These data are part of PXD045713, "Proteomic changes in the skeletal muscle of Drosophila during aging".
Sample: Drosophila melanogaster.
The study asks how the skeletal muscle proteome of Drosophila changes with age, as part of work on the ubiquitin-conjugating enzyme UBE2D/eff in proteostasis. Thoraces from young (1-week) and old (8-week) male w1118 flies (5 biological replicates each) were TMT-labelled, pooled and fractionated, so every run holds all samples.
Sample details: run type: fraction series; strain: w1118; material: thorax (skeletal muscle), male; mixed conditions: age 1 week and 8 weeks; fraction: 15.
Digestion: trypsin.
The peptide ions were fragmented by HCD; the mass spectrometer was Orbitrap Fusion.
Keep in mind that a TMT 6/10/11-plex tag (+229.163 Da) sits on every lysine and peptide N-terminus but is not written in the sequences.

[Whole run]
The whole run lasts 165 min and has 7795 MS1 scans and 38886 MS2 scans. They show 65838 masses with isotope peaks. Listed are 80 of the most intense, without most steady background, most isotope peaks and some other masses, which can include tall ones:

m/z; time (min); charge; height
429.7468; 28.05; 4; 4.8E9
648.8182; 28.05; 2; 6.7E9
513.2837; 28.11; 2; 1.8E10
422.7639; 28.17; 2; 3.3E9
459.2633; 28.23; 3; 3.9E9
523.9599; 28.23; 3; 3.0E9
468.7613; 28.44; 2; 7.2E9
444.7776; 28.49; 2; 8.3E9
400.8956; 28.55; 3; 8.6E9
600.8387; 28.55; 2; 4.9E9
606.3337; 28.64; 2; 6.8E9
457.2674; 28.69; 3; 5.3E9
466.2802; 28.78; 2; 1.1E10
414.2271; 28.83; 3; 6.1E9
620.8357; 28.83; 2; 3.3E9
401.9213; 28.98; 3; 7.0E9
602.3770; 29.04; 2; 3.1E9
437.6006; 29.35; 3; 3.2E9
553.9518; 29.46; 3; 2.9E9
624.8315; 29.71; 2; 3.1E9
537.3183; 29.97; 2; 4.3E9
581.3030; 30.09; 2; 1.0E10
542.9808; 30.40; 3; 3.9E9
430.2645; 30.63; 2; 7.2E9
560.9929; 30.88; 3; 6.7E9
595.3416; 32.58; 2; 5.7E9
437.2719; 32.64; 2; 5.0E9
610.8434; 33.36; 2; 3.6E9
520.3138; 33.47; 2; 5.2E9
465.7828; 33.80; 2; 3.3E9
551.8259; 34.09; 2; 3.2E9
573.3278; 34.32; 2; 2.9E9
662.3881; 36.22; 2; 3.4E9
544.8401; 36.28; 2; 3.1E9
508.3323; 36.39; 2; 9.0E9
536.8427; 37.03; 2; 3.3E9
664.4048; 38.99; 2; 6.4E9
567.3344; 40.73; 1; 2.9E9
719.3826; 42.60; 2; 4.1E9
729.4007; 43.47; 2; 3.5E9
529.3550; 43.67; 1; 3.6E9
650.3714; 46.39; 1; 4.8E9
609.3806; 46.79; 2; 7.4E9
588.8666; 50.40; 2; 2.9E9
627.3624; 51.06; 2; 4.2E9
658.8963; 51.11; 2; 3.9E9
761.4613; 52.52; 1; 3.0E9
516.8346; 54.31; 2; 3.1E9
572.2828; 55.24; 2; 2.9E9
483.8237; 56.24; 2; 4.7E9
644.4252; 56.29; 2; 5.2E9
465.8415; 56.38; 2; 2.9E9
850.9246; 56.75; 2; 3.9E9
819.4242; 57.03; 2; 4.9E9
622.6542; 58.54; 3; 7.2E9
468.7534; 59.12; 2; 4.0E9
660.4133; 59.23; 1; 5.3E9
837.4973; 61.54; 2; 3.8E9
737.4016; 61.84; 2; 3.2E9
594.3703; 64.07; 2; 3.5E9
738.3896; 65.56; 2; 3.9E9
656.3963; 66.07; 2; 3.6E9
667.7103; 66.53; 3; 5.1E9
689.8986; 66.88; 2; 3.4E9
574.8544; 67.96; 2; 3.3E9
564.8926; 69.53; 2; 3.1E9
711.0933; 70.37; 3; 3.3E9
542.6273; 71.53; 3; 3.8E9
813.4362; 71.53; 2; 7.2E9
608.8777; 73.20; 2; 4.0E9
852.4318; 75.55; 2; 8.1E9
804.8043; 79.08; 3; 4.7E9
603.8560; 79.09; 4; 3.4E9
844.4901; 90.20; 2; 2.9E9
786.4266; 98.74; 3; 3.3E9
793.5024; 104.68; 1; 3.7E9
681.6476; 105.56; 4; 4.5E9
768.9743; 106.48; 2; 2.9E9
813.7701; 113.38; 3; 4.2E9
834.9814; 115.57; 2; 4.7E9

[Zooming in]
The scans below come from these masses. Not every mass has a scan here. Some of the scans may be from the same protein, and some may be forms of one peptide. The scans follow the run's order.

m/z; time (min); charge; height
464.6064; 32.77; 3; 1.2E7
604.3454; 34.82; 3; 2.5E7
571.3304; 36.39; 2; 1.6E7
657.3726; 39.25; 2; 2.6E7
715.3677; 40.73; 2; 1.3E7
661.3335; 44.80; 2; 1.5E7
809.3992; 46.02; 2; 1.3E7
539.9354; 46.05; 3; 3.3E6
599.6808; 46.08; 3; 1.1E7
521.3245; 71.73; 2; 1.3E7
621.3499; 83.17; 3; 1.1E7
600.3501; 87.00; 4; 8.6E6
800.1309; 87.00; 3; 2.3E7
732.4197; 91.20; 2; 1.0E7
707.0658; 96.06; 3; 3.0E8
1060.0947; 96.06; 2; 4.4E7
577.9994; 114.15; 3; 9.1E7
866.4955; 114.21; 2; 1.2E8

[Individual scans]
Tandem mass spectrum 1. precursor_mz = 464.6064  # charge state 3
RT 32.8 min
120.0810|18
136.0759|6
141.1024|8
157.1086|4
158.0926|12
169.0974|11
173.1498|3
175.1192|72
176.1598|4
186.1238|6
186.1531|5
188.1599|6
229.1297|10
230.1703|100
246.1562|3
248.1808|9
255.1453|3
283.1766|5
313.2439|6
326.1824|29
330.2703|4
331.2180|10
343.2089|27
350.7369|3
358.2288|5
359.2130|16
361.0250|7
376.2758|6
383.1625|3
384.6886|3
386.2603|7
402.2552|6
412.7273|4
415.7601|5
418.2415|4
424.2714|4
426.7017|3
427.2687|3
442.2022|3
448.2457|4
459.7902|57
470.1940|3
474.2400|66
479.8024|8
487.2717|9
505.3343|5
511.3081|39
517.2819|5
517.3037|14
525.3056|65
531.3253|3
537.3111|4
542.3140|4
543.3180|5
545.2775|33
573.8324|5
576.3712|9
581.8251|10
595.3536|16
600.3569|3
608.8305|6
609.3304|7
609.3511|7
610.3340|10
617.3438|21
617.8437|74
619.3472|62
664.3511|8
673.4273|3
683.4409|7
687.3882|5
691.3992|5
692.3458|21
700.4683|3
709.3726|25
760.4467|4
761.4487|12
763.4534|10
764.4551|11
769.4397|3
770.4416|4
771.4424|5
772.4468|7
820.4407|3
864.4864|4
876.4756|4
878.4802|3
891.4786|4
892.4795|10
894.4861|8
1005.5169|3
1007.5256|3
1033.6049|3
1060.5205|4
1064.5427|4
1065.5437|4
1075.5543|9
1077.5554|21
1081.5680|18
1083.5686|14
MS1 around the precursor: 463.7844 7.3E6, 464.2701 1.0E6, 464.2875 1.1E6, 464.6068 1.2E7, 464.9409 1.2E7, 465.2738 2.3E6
Best candidate: EDAFKPAR (0.99)
Protein: Chaoptin (chp, P12024)
Annotated peaks: 120.0810: imm(F), 157.1086: y1-H2O, 158.0926: y1-NH3, 175.1192: y1, 229.1297: y2-NH3, 230.1703: tag ion, 246.1562: y2, 326.1824: y3-NH3, 331.2180: a1, 343.2089: y3, 350.7369: y4²⁺, 359.2130: b1, 415.7601: y5-NH3²⁺, 424.2714: y5²⁺, 459.7902: y6²⁺, 474.2400: b2, 517.2819: a3, 517.3037: y7²⁺, 525.3056: b5²⁺, 545.2775: b3, 573.8324: b6²⁺, 576.3712: AFK internal, 609.3511: b7²⁺, 664.3511: a4, 673.4273: AFKP internal, 683.4409: y4-NH3, 691.3992: DAFK internal, 692.3458: b4, 700.4683: y4, 1033.6049: y7

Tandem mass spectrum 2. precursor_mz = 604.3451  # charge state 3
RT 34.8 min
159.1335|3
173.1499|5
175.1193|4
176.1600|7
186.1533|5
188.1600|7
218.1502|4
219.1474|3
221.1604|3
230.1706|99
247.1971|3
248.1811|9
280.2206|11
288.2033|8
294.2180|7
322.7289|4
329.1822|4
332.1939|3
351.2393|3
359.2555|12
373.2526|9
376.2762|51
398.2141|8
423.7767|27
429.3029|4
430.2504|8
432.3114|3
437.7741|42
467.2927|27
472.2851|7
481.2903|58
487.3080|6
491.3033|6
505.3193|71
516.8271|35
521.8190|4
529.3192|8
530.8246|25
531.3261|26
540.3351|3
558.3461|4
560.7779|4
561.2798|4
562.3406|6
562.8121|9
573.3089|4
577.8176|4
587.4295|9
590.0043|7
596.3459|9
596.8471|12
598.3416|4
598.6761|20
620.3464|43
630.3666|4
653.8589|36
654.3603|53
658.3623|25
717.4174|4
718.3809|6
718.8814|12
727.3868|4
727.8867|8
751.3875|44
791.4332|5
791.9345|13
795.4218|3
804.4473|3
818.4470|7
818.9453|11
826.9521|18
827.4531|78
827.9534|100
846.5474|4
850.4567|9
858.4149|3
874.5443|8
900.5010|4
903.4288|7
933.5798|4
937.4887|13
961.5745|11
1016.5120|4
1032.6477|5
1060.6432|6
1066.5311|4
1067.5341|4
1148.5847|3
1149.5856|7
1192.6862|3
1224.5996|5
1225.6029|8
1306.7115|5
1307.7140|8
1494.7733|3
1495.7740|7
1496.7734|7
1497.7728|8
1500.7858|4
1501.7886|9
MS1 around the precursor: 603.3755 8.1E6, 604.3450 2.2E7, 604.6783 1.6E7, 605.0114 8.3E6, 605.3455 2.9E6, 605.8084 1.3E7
Best candidate: KGTESVMDEK (0.99)
Protein: Signal transducer and activator of transcription (Stat92E, A0A0B4KGE1)
Annotated peaks: 230.1706: tag ion, 294.2180: b1²⁺, 322.7289: b2²⁺, 373.2526: b3²⁺, 376.2762: y1, 437.7741: b4²⁺, 472.2851: b5-H2O²⁺, 481.2903: b5²⁺, 487.3080: y2-H2O, 505.3193: y2, 521.8190: b6-H2O²⁺, 530.8246: b6²⁺, 531.3261: b6²⁺+i, 587.4295: b1, 596.3459: b7²⁺, 596.8471: b7²⁺+i, 598.3416: p-H2O³⁺, 598.6761: p-NH3³⁺, 620.3464: y3, 653.8589: b8²⁺, 654.3603: b8²⁺+i, 718.3809: b9²⁺, 751.3875: y4, 846.5474: a4, 850.4567: y5, 874.5443: b4, 933.5798: a5, 937.4887: y6, 961.5745: b5, 1032.6477: a6, 1060.6432: b6, 1066.5311: y7, 1067.5341: y7+i, 1224.5996: y9, 1225.6029: y9+i, 1306.7115: b8

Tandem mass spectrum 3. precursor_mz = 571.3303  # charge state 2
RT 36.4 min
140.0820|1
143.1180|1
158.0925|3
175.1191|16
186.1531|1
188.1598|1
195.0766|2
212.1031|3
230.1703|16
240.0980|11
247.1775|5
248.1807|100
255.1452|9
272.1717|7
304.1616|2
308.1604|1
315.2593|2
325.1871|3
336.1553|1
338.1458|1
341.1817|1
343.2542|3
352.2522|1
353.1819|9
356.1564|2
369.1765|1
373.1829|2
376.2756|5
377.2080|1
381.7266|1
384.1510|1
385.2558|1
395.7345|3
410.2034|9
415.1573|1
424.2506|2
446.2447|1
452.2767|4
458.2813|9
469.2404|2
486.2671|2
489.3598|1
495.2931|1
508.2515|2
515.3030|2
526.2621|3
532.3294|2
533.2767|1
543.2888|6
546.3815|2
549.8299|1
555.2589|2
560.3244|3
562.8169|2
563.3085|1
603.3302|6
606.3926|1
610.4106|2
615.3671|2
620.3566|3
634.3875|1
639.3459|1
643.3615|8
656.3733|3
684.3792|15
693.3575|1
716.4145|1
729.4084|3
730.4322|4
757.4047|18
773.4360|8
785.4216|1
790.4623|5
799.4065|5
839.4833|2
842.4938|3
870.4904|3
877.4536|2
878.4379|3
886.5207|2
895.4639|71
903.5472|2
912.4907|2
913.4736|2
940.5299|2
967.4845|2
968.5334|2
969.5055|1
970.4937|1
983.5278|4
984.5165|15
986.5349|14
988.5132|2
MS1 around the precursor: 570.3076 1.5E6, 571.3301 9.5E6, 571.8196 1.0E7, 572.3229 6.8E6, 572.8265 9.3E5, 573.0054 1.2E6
Best candidate: LDGQNIPR (0.99)
Protein: LD12611p (CG5340, Q86B83)
Annotated peaks: 158.0925: y1-NH3, 175.1191: y1, 230.1703: tag ion, 255.1452: y2-NH3, 272.1717: y2, 315.2593: a1, 325.1871: NIP internal, 343.2542: b1, 385.2558: y3, 415.1573: DGQN internal, 458.2813: b2, 515.3030: b3, 562.8169: p-NH3²⁺, 615.3671: a4, 643.3615: b4, 684.3792: y6, 729.4084: a5, 757.4047: b5, 799.4065: y7, 842.4938: a6, 870.4904: b6

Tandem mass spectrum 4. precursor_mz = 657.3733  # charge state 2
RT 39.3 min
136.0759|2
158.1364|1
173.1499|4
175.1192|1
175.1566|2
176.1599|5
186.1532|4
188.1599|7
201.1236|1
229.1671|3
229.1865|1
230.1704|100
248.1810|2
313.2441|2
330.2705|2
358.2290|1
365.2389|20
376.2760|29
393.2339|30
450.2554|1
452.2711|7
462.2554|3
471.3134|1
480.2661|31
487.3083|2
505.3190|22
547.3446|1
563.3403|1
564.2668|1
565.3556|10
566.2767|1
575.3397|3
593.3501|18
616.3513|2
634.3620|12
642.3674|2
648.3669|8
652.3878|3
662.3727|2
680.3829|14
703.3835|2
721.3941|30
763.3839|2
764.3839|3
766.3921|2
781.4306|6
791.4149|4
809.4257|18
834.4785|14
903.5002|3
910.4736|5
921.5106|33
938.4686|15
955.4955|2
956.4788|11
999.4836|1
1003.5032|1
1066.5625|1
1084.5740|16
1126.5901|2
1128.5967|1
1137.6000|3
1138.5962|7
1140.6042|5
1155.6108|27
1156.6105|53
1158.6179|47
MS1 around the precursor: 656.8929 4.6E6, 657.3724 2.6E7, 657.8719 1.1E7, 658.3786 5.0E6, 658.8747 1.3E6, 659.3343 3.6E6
Best candidate: YSLSEEK (0.99)
Protein: Plexin A, isoform A (PlexA, Q9V491)
Annotated peaks: 136.0759: imm(Y), 201.1236: SL internal, 230.1704: tag ion, 365.2389: a1, 376.2760: y1, 393.2339: b1, 452.2711: a2, 462.2554: b2-H2O, 480.2661: b2, 487.3083: y2-H2O, 505.3190: y2, 565.3556: a3, 575.3397: b3-H2O, 593.3501: b3, 616.3513: y3-H2O, 634.3620: y3, 648.3669: p-H2O²⁺, 652.3878: a4, 662.3727: b4-H2O, 680.3829: b4, 703.3835: y4-H2O, 721.3941: y4, 781.4306: a5, 791.4149: b5-H2O, 809.4257: b5, 834.4785: y5, 903.5002: y6-H2O, 910.4736: a6, 921.5106: y6, 938.4686: b6

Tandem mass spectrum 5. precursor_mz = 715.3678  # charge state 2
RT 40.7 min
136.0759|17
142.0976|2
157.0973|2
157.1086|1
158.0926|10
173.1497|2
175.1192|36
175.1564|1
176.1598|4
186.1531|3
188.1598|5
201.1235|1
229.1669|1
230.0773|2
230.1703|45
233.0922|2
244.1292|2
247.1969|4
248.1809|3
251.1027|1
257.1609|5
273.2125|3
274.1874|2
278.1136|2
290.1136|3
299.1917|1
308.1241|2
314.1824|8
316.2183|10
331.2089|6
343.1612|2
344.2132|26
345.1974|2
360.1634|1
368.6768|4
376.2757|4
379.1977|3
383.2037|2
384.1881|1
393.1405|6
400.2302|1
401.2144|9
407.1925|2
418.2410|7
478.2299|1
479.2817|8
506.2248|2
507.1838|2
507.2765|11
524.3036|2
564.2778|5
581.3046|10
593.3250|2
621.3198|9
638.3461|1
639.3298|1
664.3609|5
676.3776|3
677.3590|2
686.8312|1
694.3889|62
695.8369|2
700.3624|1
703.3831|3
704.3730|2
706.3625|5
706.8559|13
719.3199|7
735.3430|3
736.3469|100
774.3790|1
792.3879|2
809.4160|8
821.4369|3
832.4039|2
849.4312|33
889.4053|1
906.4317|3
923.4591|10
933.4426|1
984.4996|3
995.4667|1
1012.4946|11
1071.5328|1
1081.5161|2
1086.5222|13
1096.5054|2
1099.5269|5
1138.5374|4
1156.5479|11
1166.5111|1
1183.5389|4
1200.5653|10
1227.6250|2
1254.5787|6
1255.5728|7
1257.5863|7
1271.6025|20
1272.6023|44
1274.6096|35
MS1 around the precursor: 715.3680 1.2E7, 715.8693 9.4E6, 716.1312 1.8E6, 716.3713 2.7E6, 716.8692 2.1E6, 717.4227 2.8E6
Best candidate: NYNDIYSGVR (0.99)
Protein: Plexin A, isoform A (PlexA, Q9V491)
Annotated peaks: 136.0759: imm(Y), 157.0973: GV internal, 157.1086: y1-H2O, 158.0926: y1-NH3, 175.1192: y1, 230.0773: ND internal, 230.1703: tag ion, 233.0922: YS-H2O internal, 244.1292: SGV internal, 251.1027: YS internal, 257.1609: y2-NH3, 274.1874: y2, 278.1136: YN internal, 290.1136: YSG-H2O internal, 308.1241: YSG internal, 314.1824: y3-NH3, 316.2183: a1, 331.2089: y3, 343.1612: NDI internal, 344.2132: b1, 393.1405: YND internal, 400.2302: y4-H2O, 401.2144: y4-NH3, 407.1925: YSGV internal, 418.2410: y4, 479.2817: a2, 506.2248: YNDI internal, 507.2765: b2, 564.2778: y5-NH3, 581.3046: y5, 593.3250: a3, 621.3198: b3, 676.3776: y6-H2O, 677.3590: y6-NH3, 694.3889: y6, 706.3625: p-H2O²⁺, 706.8559: p-NH3²⁺, 719.3199: b4-NH3, 736.3469: b4, 792.3879: y7-NH3, 809.4160: y7, 821.4369: a5, 832.4039: b5-NH3, 849.4312: b5, 906.4317: y8-NH3, 923.4591: y8, 984.4996: a6, 995.4667: b6-NH3, 1012.4946: b6, 1071.5328: a7, 1081.5161: b7-H2O, 1086.5222: y9, 1099.5269: b7, 1138.5374: b8-H2O, 1156.5479: b8

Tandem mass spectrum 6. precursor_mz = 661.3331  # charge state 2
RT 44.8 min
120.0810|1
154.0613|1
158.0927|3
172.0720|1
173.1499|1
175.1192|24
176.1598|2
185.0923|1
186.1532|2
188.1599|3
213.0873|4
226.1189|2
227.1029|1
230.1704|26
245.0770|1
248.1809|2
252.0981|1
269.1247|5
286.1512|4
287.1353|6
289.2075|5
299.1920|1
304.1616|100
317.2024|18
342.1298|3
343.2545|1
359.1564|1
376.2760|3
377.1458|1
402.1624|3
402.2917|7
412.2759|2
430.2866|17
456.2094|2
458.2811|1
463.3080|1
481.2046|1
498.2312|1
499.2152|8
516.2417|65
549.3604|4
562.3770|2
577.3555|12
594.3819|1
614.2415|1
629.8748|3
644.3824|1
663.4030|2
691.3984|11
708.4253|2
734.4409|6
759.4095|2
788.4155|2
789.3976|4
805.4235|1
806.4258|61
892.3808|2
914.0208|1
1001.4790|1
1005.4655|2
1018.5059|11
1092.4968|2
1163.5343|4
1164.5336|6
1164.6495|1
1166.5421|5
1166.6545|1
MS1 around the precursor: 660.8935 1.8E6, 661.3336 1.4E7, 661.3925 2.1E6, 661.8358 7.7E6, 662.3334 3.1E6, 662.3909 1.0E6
Best candidate: SLFNDPDER (0.99)
Protein: ATP-dependent RNA helicase p62 (Rm62, P19109)
Annotated peaks: 120.0810: imm(F), 158.0927: y1-NH3, 175.1192: y1, 185.0923: DP-CO internal, 213.0873: DP internal, 230.1704: tag ion, 245.0770: DE internal, 286.1512: y2-H2O, 287.1353: y2-NH3, 289.2075: a1, 304.1616: y2, 317.2024: b1, 342.1298: PDE internal, 377.1458: FND internal, 402.1624: y3-NH3, 402.2917: a2, 412.2759: b2-H2O, 430.2866: b2, 498.2312: y4-H2O, 499.2152: y4-NH3, 516.2417: y4, 549.3604: a3, 577.3555: b3, 614.2415: y5-NH3, 663.4030: a4, 691.3984: b4, 788.4155: b5-H2O, 789.3976: b5-NH3, 806.4258: b5, 892.3808: y7, 1001.4790: b7-NH3, 1005.4655: y8, 1018.5059: b7

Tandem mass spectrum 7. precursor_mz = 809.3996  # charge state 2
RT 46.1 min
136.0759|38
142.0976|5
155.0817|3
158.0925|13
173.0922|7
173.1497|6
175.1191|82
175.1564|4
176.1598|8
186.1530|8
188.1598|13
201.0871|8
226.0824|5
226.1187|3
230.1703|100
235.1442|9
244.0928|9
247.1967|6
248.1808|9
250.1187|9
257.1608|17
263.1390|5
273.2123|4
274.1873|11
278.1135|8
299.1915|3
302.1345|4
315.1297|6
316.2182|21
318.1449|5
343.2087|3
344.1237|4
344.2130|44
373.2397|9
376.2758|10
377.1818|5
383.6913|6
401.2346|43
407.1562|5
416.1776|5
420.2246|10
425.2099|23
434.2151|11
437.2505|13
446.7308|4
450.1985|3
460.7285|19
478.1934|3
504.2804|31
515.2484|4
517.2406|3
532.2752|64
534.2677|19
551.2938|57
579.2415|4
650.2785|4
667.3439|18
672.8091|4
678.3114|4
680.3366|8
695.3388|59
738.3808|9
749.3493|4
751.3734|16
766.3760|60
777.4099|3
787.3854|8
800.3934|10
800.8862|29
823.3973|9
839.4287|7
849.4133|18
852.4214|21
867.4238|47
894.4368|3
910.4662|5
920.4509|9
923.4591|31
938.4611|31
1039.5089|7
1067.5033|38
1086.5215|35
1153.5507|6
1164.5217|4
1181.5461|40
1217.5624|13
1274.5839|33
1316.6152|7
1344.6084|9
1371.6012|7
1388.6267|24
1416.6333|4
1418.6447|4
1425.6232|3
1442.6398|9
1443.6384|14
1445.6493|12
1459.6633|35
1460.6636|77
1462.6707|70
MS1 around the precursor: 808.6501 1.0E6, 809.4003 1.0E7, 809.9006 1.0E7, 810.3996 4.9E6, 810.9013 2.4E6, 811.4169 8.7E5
Best candidate: NGMYATAENYVR (0.99)
Protein: P-type Ca(2+) transporter (SPoCk, M9PG15)
Annotated peaks: 136.0759: imm(Y), 155.0817: AT-H2O internal, 158.0925: y1-NH3, 173.0922: AT internal, 175.1191: y1, 201.0871: AE internal, 226.0824: EN-H2O internal, 230.1703: tag ion, 235.1442: YV-CO internal, 244.0928: EN internal, 250.1187: NY-CO internal, 257.1608: y2-NH3, 263.1390: YV internal, 274.1873: y2, 278.1135: NY internal, 302.1345: TAE internal, 315.1297: AEN internal, 316.2182: a1, 344.2130: b1, 373.2397: a2, 377.1818: NYV internal, 401.2346: b2, 407.1562: ENY internal, 416.1776: TAEN internal, 420.2246: y3-NH3, 437.2505: y3, 478.1934: AENY internal, 504.2804: a3, 515.2484: b3-NH3, 532.2752: b3, 534.2677: y4-NH3, 551.2938: y4, 667.3439: a4, 678.3114: b4-NH3, 680.3366: y5, 695.3388: b4, 738.3808: a5, 749.3493: b5-NH3, 751.3734: y6, 766.3760: b5, 800.3934: p-H2O²⁺, 800.8862: p-NH3²⁺, 839.4287: a6, 849.4133: b6-H2O, 852.4214: y7, 867.4238: b6, 910.4662: a7, 920.4509: b7-H2O, 923.4591: y8, 938.4611: b7, 1039.5089: a8, 1067.5033: b8, 1086.5215: y9, 1153.5507: a9, 1164.5217: b9-NH3, 1181.5461: b9, 1217.5624: y10, 1274.5839: y11, 1316.6152: a10, 1344.6084: b10

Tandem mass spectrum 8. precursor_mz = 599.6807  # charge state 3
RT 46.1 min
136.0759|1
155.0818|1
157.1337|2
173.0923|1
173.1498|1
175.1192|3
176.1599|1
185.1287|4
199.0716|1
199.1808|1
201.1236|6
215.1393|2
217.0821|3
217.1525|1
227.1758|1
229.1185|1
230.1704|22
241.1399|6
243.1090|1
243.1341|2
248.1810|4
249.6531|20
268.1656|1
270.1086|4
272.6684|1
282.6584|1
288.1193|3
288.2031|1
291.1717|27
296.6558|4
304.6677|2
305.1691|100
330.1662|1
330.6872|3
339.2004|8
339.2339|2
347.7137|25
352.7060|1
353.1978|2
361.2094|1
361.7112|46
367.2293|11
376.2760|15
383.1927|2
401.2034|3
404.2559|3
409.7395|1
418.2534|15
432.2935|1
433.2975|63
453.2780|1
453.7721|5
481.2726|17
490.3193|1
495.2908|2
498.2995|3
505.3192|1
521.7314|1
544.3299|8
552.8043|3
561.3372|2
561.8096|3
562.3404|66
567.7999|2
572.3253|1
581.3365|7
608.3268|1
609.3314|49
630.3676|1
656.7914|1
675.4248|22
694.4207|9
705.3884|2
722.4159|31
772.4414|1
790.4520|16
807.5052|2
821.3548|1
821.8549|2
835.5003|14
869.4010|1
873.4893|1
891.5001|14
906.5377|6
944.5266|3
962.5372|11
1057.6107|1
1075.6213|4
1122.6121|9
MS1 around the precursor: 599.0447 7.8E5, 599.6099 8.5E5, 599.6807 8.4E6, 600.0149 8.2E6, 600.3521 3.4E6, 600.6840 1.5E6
Best candidate: HNQILATDIEGK (0.99)
Protein: LDL receptor protein 1, isoform F (LRP1, A0A0B4KFD1)
Annotated peaks: 155.0818: AT-H2O internal, 157.1337: LA-CO internal, 173.0923: AT internal, 185.1287: LA internal, 199.0716: TD-H2O internal, 199.1808: IL-CO internal, 201.1236: DI-CO internal, 215.1393: IE-CO internal, 217.0821: TD internal, 217.1525: y2²⁺, 227.1758: IL internal, 229.1185: DI internal, 230.1704: tag ion, 241.1399: b2²⁺, 243.1090: NQ internal, 243.1341: IE internal, 270.1086: ATD-H2O internal, 272.6684: y3-H2O²⁺, 288.1193: ATD internal, 296.6558: b3-NH3²⁺, 305.1691: b3²⁺, 330.1662: TDI internal, 339.2339: a1, 352.7060: b4-H2O²⁺, 353.1978: b4-NH3²⁺, 361.7112: b4²⁺, 367.2293: b1, 376.2760: y1, 401.2034: LATD internal, 409.7395: b5-NH3²⁺, 418.2534: b5²⁺, 433.2975: y2, 453.2780: a2, 453.7721: b6²⁺, 481.2726: b2, 495.2908: b7-H2O²⁺, 544.3299: y3-H2O, 552.8043: b8-H2O²⁺, 561.8096: b8²⁺, 562.3404: y3, 581.3365: a3, 609.3314: b3, 675.4248: y4, 694.4207: a4, 705.3884: b4-NH3, 722.4159: b4, 772.4414: y5-H2O, 790.4520: y5, 807.5052: a5, 835.5003: b5, 873.4893: y6-H2O, 891.5001: y6, 906.5377: b6, 944.5266: y7-H2O, 962.5372: y7, 1057.6107: y8-H2O, 1075.6213: y8, 1122.6121: b8

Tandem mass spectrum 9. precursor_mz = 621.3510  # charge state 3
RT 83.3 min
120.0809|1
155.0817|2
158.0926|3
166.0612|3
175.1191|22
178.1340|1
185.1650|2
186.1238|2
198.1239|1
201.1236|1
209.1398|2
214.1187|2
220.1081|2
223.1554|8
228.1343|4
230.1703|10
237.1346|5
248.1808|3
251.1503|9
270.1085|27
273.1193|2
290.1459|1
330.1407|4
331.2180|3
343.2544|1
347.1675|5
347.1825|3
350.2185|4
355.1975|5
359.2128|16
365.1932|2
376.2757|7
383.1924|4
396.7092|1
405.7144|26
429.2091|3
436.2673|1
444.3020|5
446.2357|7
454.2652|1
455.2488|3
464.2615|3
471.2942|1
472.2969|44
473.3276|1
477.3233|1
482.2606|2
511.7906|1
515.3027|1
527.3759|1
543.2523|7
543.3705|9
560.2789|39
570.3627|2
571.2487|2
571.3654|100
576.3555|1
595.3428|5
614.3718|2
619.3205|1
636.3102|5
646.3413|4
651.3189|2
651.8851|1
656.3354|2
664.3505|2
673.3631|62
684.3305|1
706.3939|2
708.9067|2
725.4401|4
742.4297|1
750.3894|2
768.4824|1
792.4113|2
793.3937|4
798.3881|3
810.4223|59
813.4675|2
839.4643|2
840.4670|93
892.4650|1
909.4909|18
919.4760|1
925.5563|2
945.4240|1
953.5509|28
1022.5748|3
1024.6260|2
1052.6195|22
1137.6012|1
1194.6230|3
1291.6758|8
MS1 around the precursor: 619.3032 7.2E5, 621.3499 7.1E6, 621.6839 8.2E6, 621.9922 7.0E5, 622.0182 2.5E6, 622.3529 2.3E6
Best candidate: ELVPGDIVHLNVGDR (0.99)
Protein: P-type Ca(2+) transporter (SPoCk, M9PG15)
Annotated peaks: 155.0817: PG internal, 158.0926: y1-NH3, 175.1191: y1, 186.1238: NV-CO internal, 209.1398: VH-CO internal, 214.1187: NV internal, 223.1554: HL-CO internal, 228.1343: LN internal, 230.1703: tag ion, 237.1346: VH internal, 251.1503: HL internal, 270.1085: PGD internal, 273.1193: y2-NH3, 290.1459: y2, 330.1407: y3-NH3, 331.2180: a1, 347.1675: y3, 350.2185: IVH internal, 359.2128: b1, 365.1932: HLN internal, 383.1924: PGDI internal, 396.7092: y7-H2O²⁺, 405.7144: y7²⁺, 429.2091: y4-NH3, 444.3020: a2, 446.2357: y4, 455.2488: y8²⁺, 464.2615: VHLN internal, 472.2969: b2, 482.2606: PGDIV internal, 511.7906: y9²⁺, 543.2523: y5-NH3, 543.3705: a3, 560.2789: y5, 571.3654: b3, 595.3428: b9²⁺, 619.3205: PGDIVH internal, 646.3413: y12²⁺, 651.8851: b10²⁺, 656.3354: y6-NH3, 673.3631: y6, 708.9067: b11²⁺, 725.4401: b5, 792.4113: y7-H2O, 793.3937: y7-NH3, 810.4223: y7, 840.4670: b6, 892.4650: y8-NH3, 909.4909: y8, 925.5563: a7, 953.5509: b7, 1022.5748: y9, 1024.6260: a8, 1052.6195: b8, 1137.6012: y10, 1194.6230: y11, 1291.6758: y12

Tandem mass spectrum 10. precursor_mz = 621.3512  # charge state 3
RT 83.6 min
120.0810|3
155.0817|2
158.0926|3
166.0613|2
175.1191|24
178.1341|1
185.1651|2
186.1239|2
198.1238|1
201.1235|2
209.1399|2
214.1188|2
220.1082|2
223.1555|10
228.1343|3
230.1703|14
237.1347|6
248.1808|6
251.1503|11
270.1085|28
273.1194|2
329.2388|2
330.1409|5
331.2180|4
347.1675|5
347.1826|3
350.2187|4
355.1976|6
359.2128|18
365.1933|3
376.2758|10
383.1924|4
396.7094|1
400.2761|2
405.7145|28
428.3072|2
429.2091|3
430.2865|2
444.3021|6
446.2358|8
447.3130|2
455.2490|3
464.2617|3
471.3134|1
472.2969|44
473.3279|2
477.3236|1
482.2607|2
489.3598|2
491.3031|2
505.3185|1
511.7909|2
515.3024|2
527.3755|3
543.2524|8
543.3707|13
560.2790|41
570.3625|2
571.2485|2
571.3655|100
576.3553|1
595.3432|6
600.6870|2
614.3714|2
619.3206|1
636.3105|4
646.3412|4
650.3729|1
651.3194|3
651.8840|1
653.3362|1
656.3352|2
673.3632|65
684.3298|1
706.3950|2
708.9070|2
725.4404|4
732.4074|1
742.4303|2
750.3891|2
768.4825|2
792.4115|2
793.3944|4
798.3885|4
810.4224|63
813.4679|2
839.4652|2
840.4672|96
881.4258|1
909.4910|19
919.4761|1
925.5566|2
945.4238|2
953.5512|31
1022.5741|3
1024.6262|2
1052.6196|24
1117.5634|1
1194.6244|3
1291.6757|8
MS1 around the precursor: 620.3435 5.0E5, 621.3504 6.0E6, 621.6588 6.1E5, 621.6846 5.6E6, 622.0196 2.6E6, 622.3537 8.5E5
Same precursor as scan 9 and at about the same time. The peaks in common include that scan's y7²⁺, y8, y8²⁺, y9, y9²⁺, y11, y12 and y12²⁺.
Best candidate: ELVPGDIVHLNVGDR (0.99)
Protein: P-type Ca(2+) transporter (SPoCk, M9PG15)
Annotated peaks: 155.0817: PG internal, 158.0926: y1-NH3, 175.1191: y1, 186.1239: NV-CO internal, 209.1399: VH-CO internal, 214.1188: NV internal, 223.1555: HL-CO internal, 228.1343: LN internal, 230.1703: tag ion, 237.1347: VH internal, 251.1503: HL internal, 270.1085: PGD internal, 273.1194: y2-NH3, 330.1409: y3-NH3, 331.2180: a1, 347.1675: y3, 350.2187: IVH internal, 359.2128: b1, 365.1933: HLN internal, 383.1924: PGDI internal, 396.7094: y7-H2O²⁺, 405.7145: y7²⁺, 429.2091: y4-NH3, 444.3021: a2, 446.2358: y4, 455.2490: y8²⁺, 464.2617: VHLN internal, 472.2969: b2, 482.2607: PGDIV internal, 511.7909: y9²⁺, 543.2524: y5-NH3, 543.3707: a3, 560.2790: y5, 571.3655: b3, 595.3432: b9²⁺, 619.3206: PGDIVH internal, 646.3412: y12²⁺, 651.8840: b10²⁺, 656.3352: y6-NH3, 673.3632: y6, 708.9070: b11²⁺, 725.4404: b5, 792.4115: y7-H2O, 793.3944: y7-NH3, 810.4224: y7, 840.4672: b6, 909.4910: y8, 925.5566: a7, 953.5512: b7, 1022.5741: y9, 1024.6262: a8, 1052.6196: b8, 1194.6244: y11, 1291.6757: y12

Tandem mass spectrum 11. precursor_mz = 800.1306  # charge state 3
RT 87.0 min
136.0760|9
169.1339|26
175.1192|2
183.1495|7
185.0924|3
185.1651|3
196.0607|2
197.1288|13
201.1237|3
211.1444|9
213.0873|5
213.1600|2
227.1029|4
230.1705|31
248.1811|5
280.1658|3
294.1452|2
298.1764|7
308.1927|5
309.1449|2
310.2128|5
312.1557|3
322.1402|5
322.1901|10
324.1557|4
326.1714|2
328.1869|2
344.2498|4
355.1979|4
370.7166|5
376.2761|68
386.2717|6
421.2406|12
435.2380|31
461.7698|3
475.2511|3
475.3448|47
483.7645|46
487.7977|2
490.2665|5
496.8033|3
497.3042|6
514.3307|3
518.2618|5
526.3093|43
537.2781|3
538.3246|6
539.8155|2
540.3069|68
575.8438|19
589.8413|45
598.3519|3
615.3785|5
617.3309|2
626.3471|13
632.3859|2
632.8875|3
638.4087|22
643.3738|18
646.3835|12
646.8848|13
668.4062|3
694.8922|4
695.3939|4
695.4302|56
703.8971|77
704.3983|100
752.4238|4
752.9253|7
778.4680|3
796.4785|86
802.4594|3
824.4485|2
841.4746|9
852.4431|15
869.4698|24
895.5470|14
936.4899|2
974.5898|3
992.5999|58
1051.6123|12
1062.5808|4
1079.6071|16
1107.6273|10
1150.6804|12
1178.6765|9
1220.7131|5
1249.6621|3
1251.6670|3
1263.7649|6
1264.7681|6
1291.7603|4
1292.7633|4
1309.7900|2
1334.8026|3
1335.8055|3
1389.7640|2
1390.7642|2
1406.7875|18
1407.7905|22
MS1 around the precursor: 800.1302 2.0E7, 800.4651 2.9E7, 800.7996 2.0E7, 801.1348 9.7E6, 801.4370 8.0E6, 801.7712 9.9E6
Best candidate: RQEPEPLVLDPVTGYVK (0.99)
Protein: Signal transducer and activator of transcription (Stat92E, A0A0B4KGE1)
Annotated peaks: 136.0760: imm(Y), 169.1339: PV-CO internal, 183.1495: PL-CO internal, 185.0924: DP-CO internal, 185.1651: LV-CO internal, 197.1288: PV internal, 201.1237: VT internal, 211.1444: PL internal, 213.0873: DP internal, 213.1600: LV internal, 227.1029: EP internal, 230.1705: tag ion, 280.1658: PVT-H2O internal, 298.1764: PVT internal, 310.2128: PLV internal, 312.1557: DPV internal, 322.1402: TGY internal, 322.1901: b3²⁺, 324.1557: PEP internal, 326.1714: LDP internal, 328.1869: VLD internal, 355.1979: PVTG internal, 370.7166: b4²⁺, 376.2761: y1, 386.2717: b1, 435.2380: b5²⁺, 475.2511: b6-NH3²⁺, 475.3448: y2, 483.7645: b6²⁺, 487.7977: y7-H2O²⁺, 496.8033: y7²⁺, 497.3042: b2-NH3, 514.3307: b2, 518.2618: PVTGY internal, 538.3246: PLVLD internal, 540.3069: b7²⁺, 589.8413: b8²⁺, 615.3785: a3, 617.3309: PVTGYV internal, 626.3471: b3-NH3, 638.4087: y3, 643.3738: b3, 646.3835: b9²⁺, 646.8848: b9²⁺+i, 694.8922: b10-H2O²⁺, 695.3939: b10-H2O²⁺+i, 695.4302: y4, 703.8971: b10²⁺, 704.3983: b10²⁺+i, 752.4238: b11²⁺, 752.9253: b11²⁺+i, 778.4680: y5-H2O, 796.4785: y5, 841.4746: a5, 852.4431: b5-NH3, 869.4698: b5, 895.5470: y6, 974.5898: y7-H2O, 992.5999: y7, 1051.6123: a7, 1062.5808: b7-NH3, 1079.6071: b7, 1107.6273: y8, 1150.6804: a8, 1178.6765: b8, 1220.7131: y9, 1263.7649: a9, 1264.7681: a9+i, 1291.7603: b9, 1292.7633: b9+i, 1389.7640: b10-NH3, 1390.7642: b10-NH3+i, 1406.7875: b10, 1407.7905: b10+i

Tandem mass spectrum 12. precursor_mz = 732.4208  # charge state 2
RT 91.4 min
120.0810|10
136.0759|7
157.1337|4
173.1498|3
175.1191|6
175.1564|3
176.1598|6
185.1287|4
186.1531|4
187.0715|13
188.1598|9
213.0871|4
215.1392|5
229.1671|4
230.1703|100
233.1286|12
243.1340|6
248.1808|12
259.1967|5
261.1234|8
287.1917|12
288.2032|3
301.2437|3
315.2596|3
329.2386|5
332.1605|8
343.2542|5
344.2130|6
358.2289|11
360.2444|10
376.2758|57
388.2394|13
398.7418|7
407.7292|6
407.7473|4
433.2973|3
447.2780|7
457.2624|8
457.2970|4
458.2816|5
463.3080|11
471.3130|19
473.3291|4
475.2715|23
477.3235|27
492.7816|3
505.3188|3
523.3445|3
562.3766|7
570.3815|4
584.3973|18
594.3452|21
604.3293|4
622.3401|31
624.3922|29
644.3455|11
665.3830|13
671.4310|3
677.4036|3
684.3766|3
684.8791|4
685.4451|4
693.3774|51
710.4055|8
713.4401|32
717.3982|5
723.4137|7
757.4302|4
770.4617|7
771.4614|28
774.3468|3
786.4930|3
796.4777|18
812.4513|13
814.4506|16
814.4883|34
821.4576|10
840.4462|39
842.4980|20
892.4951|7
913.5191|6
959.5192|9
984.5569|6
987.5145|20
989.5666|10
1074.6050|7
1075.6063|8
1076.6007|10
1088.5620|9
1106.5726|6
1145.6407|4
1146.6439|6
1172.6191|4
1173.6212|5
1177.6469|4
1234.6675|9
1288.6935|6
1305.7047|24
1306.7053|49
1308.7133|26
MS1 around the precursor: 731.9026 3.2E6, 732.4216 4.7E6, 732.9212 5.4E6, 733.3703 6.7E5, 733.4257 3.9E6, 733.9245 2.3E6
Best candidate: GTSFAFFTK (0.99)
Protein: ATP-dependent RNA helicase p62 (Rm62, P19109)
Annotated peaks: 120.0810: imm(F), 230.1703: tag ion, 259.1967: a1, 287.1917: b1, 360.2444: a2, 376.2758: y1, 388.2394: b2, 447.2780: a3, 457.2624: b3-H2O, 475.2715: b3, 477.3235: y2, 594.3452: a4, 604.3293: b4-H2O, 622.3401: b4, 624.3922: y3, 665.3830: a5, 693.3774: b5, 723.4137: p-H2O²⁺, 771.4614: y4, 812.4513: a6, 840.4462: b6, 842.4980: y5, 959.5192: a7, 987.5145: b7, 989.5666: y6, 1076.6007: y7, 1088.5620: b8, 1177.6469: y8

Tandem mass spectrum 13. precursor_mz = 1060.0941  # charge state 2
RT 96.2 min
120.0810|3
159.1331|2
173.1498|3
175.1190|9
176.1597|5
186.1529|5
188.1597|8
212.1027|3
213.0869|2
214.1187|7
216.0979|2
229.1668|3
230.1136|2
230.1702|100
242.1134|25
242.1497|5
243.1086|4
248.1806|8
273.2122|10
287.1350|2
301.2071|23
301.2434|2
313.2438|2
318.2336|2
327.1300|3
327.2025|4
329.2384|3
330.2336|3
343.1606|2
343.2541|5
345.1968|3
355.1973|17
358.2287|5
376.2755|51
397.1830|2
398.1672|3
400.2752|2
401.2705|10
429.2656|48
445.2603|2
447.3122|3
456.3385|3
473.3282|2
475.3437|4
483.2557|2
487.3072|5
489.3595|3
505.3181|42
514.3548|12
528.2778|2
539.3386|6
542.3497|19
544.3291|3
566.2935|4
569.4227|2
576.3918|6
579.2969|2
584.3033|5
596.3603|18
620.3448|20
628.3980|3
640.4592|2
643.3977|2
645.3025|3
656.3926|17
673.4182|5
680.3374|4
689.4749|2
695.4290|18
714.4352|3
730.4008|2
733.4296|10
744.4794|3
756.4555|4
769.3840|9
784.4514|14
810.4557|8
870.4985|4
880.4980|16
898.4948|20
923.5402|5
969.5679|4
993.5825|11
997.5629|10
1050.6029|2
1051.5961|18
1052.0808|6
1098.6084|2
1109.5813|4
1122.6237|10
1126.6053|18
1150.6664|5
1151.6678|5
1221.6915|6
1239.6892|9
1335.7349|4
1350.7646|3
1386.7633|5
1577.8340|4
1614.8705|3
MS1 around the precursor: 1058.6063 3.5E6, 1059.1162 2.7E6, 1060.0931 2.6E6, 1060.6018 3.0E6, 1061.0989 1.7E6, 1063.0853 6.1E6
Best candidate: AQINQNVELFIDEK (0.99)
Protein: V-type proton ATPase subunit E (Vha26, P54611)
Annotated peaks: 120.0810: imm(F), 214.1187: NV internal, 230.1702: tag ion, 242.1497: QI internal, 243.1086: NQ internal, 273.2122: a1, 301.2071: b1, 343.1606: NVE internal, 376.2755: y1, 401.2705: a2, 429.2656: b2, 487.3072: y2-H2O, 505.3181: y2, 514.3548: a3, 542.3497: b3, 620.3448: y3, 628.3980: a4, 656.3926: b4, 733.4296: y4, 756.4555: a5, 784.4514: b5, 870.4985: a6, 880.4980: y5, 898.4948: b6, 969.5679: a7, 993.5825: y6, 997.5629: b7, 1098.6084: a8, 1109.5813: b8-NH3, 1122.6237: y7, 1126.6053: b8, 1221.6915: y8, 1239.6892: b9, 1335.7349: y9, 1386.7633: b10, 1577.8340: y11, 1614.8705: b12

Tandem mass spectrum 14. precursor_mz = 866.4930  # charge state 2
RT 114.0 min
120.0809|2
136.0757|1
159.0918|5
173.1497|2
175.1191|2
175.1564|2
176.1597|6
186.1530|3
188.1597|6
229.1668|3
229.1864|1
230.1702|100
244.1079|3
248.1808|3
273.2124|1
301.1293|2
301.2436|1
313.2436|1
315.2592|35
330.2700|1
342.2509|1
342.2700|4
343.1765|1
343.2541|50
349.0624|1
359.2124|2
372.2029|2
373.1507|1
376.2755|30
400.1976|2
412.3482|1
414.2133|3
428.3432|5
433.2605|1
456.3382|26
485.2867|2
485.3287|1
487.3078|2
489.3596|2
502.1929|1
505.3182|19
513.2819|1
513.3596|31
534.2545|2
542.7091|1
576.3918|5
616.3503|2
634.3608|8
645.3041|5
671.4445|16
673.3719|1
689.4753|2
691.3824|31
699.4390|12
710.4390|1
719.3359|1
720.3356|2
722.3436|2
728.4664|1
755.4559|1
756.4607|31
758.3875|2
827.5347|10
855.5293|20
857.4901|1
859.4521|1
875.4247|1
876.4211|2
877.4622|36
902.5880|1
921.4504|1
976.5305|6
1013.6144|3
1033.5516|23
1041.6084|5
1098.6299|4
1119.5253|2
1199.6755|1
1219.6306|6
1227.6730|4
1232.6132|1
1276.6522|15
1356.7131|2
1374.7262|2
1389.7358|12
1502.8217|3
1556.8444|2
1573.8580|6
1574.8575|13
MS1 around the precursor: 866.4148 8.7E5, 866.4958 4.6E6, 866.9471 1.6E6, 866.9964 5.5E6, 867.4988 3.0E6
Best candidate: ILGWGVWGEEK (0.99)
Protein: Cathepsin B, isoform A (CtsB, Q9VY87)
Annotated peaks: 159.0918: imm(W), 230.1702: tag ion, 244.1079: GW internal, 301.1293: GWG internal, 315.2592: a1, 343.1765: WGV internal, 343.2541: b1, 373.1507: WGE internal, 376.2755: y1, 400.1976: GWGV internal, 414.2133: LGWG internal, 428.3432: a2, 456.3382: b2, 487.3078: y2-H2O, 502.1929: WGEE internal, 505.3182: y2, 513.3596: b3, 616.3503: y3-H2O, 634.3608: y3, 671.4445: a4, 673.3719: y4-H2O, 691.3824: y4, 699.4390: b4, 728.4664: a5, 756.4607: b5, 827.5347: a6, 855.5293: b6, 857.4901: p-H2O²⁺, 859.4521: y5-H2O, 877.4622: y5, 976.5305: y6, 1013.6144: a7, 1033.5516: y7, 1041.6084: b7, 1098.6299: b8, 1199.6755: a9, 1219.6306: y8, 1227.6730: b9, 1276.6522: y9, 1356.7131: b10, 1389.7358: y10

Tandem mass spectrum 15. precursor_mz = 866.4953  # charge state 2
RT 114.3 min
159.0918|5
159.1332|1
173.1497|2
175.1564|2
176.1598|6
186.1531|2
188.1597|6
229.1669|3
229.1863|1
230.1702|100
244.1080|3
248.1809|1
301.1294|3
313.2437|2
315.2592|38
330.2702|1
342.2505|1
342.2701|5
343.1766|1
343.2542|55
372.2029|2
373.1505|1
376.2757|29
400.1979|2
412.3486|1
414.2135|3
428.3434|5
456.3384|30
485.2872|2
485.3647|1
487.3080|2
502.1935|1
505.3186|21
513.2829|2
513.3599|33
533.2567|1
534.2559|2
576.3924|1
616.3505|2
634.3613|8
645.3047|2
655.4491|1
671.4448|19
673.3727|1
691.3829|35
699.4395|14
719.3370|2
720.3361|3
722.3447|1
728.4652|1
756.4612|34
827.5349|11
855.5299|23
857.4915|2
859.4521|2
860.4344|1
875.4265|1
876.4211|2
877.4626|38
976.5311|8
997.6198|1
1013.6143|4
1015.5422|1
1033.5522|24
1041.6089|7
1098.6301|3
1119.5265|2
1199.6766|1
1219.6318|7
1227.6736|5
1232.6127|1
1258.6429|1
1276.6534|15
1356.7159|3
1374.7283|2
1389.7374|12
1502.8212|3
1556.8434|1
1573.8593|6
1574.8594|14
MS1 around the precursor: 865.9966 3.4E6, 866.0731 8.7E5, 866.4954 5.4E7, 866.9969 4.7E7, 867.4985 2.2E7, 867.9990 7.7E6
The same precursor as scan 14 and at about the same time. Shared peaks include that scan's y3, y4, y5, y6, y7, y8, y9 and y10.
Best candidate: ILGWGVWGEEK (0.99)
Protein: Cathepsin B, isoform A (CtsB, Q9VY87)
Annotated peaks: 159.0918: imm(W), 230.1702: tag ion, 244.1080: GW internal, 301.1294: GWG internal, 315.2592: a1, 343.1766: WGV internal, 343.2542: b1, 373.1505: WGE internal, 376.2757: y1, 400.1979: GWGV internal, 414.2135: LGWG internal, 428.3434: a2, 456.3384: b2, 485.3647: a3, 487.3080: y2-H2O, 502.1935: WGEE internal, 505.3186: y2, 513.3599: b3, 616.3505: y3-H2O, 634.3613: y3, 671.4448: a4, 673.3727: y4-H2O, 691.3829: y4, 699.4395: b4, 728.4652: a5, 756.4612: b5, 827.5349: a6, 855.5299: b6, 857.4915: p-H2O²⁺, 859.4521: y5-H2O, 860.4344: y5-NH3, 877.4626: y5, 976.5311: y6, 1013.6143: a7, 1015.5422: y7-H2O, 1033.5522: y7, 1041.6089: b7, 1098.6301: b8, 1199.6766: a9, 1219.6318: y8, 1227.6736: b9, 1258.6429: y9-H2O, 1276.6534: y9, 1356.7159: b10, 1389.7374: y10

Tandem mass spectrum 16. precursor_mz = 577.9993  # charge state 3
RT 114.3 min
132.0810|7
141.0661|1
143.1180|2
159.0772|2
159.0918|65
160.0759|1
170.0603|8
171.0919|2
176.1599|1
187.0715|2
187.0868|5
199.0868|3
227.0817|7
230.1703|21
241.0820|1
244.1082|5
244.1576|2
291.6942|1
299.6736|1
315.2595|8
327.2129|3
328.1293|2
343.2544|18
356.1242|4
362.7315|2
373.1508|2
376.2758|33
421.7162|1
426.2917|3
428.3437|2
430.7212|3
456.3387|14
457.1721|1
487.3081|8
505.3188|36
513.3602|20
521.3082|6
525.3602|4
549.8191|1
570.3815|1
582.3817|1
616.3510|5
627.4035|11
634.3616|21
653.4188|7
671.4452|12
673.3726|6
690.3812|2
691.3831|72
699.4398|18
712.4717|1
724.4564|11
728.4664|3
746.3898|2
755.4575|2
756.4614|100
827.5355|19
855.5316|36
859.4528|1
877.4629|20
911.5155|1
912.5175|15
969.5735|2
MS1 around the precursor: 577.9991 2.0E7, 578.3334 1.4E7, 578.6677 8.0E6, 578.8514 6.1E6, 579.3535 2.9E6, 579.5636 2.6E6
Same neutral mass as scan 15, at another charge and at about the same time. Recurring here: scan 15's b4, b5, b6, y1, y2, y3, y4 and y5.
Best candidate: ILGWGVWGEEK (0.99)
Protein: Cathepsin B, isoform A (CtsB, Q9VY87)
Annotated peaks: 159.0772: GE-CO internal, 159.0918: imm(W), 187.0715: GE internal, 230.1703: tag ion, 244.1082: GW internal, 244.1576: y2-H2O²⁺, 315.2595: a1, 343.2544: b1, 373.1508: WGE internal, 376.2758: y1, 428.3437: a2, 430.7212: y5-NH3²⁺, 456.3387: b2, 487.3081: y2-H2O, 505.3188: y2, 513.3602: b3, 616.3510: y3-H2O, 634.3616: y3, 671.4452: a4, 673.3726: y4-H2O, 691.3831: y4, 699.4398: b4, 728.4664: a5, 756.4614: b5, 827.5355: a6, 855.5316: b6, 859.4528: y5-H2O, 877.4629: y5

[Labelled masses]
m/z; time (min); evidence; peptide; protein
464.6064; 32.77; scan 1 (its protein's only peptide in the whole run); EDAFKPAR; chp (rests on one peptide)
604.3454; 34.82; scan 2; KGTESVMDEK; Stat92E
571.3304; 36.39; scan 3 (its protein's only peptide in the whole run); LDGQNIPR; LD12611p (Q86B83) (rests on one peptide)
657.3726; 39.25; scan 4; YSLSEEK; PlexA
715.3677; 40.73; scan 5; NYNDIYSGVR; PlexA
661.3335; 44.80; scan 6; SLFNDPDER; Rm62
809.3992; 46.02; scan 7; NGMYATAENYVR; SPoCk
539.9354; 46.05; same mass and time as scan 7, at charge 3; NGMYATAENYVR; SPoCk
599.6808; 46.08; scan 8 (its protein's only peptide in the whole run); HNQILATDIEGK; LRP1 (rests on one peptide)
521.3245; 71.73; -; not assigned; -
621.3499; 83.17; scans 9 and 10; ELVPGDIVHLNVGDR; SPoCk
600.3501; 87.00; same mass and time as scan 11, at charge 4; RQEPEPLVLDPVTGYVK; Stat92E
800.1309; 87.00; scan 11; RQEPEPLVLDPVTGYVK; Stat92E
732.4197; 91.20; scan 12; GTSFAFFTK; Rm62
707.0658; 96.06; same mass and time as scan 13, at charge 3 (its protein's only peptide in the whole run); AQINQNVELFIDEK; Vha26 (rests on one peptide)
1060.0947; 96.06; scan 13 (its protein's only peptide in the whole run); AQINQNVELFIDEK; Vha26 (rests on one peptide)
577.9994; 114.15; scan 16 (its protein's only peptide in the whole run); ILGWGVWGEEK; CtsB (rests on one peptide)
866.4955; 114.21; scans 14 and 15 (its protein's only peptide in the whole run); ILGWGVWGEEK; CtsB (rests on one peptide)

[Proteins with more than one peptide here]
- Scans 2 and 11: 2 peptides of Signal transducer and activator of transcription (Stat92E, A0A0B4KGE1). These scans cover residues 446-455 and 697-713 of its 818 residues.
- Scans 4 and 5: 2 peptides of Plexin A, isoform A (PlexA, Q9V491). These scans cover residues 913-922 and 1522-1528 of its 1945 residues.
- Scans 6 and 12: 2 peptides of ATP-dependent RNA helicase p62 (Rm62, P19109). These scans cover residues 127-135 and 628-636 of its 719 residues.
- Scans 7, 9 and 10: 2 peptides of P-type Ca(2+) transporter (SPoCk, M9PG15). These scans cover residues 239-253 and 523-534 of its 1062 residues.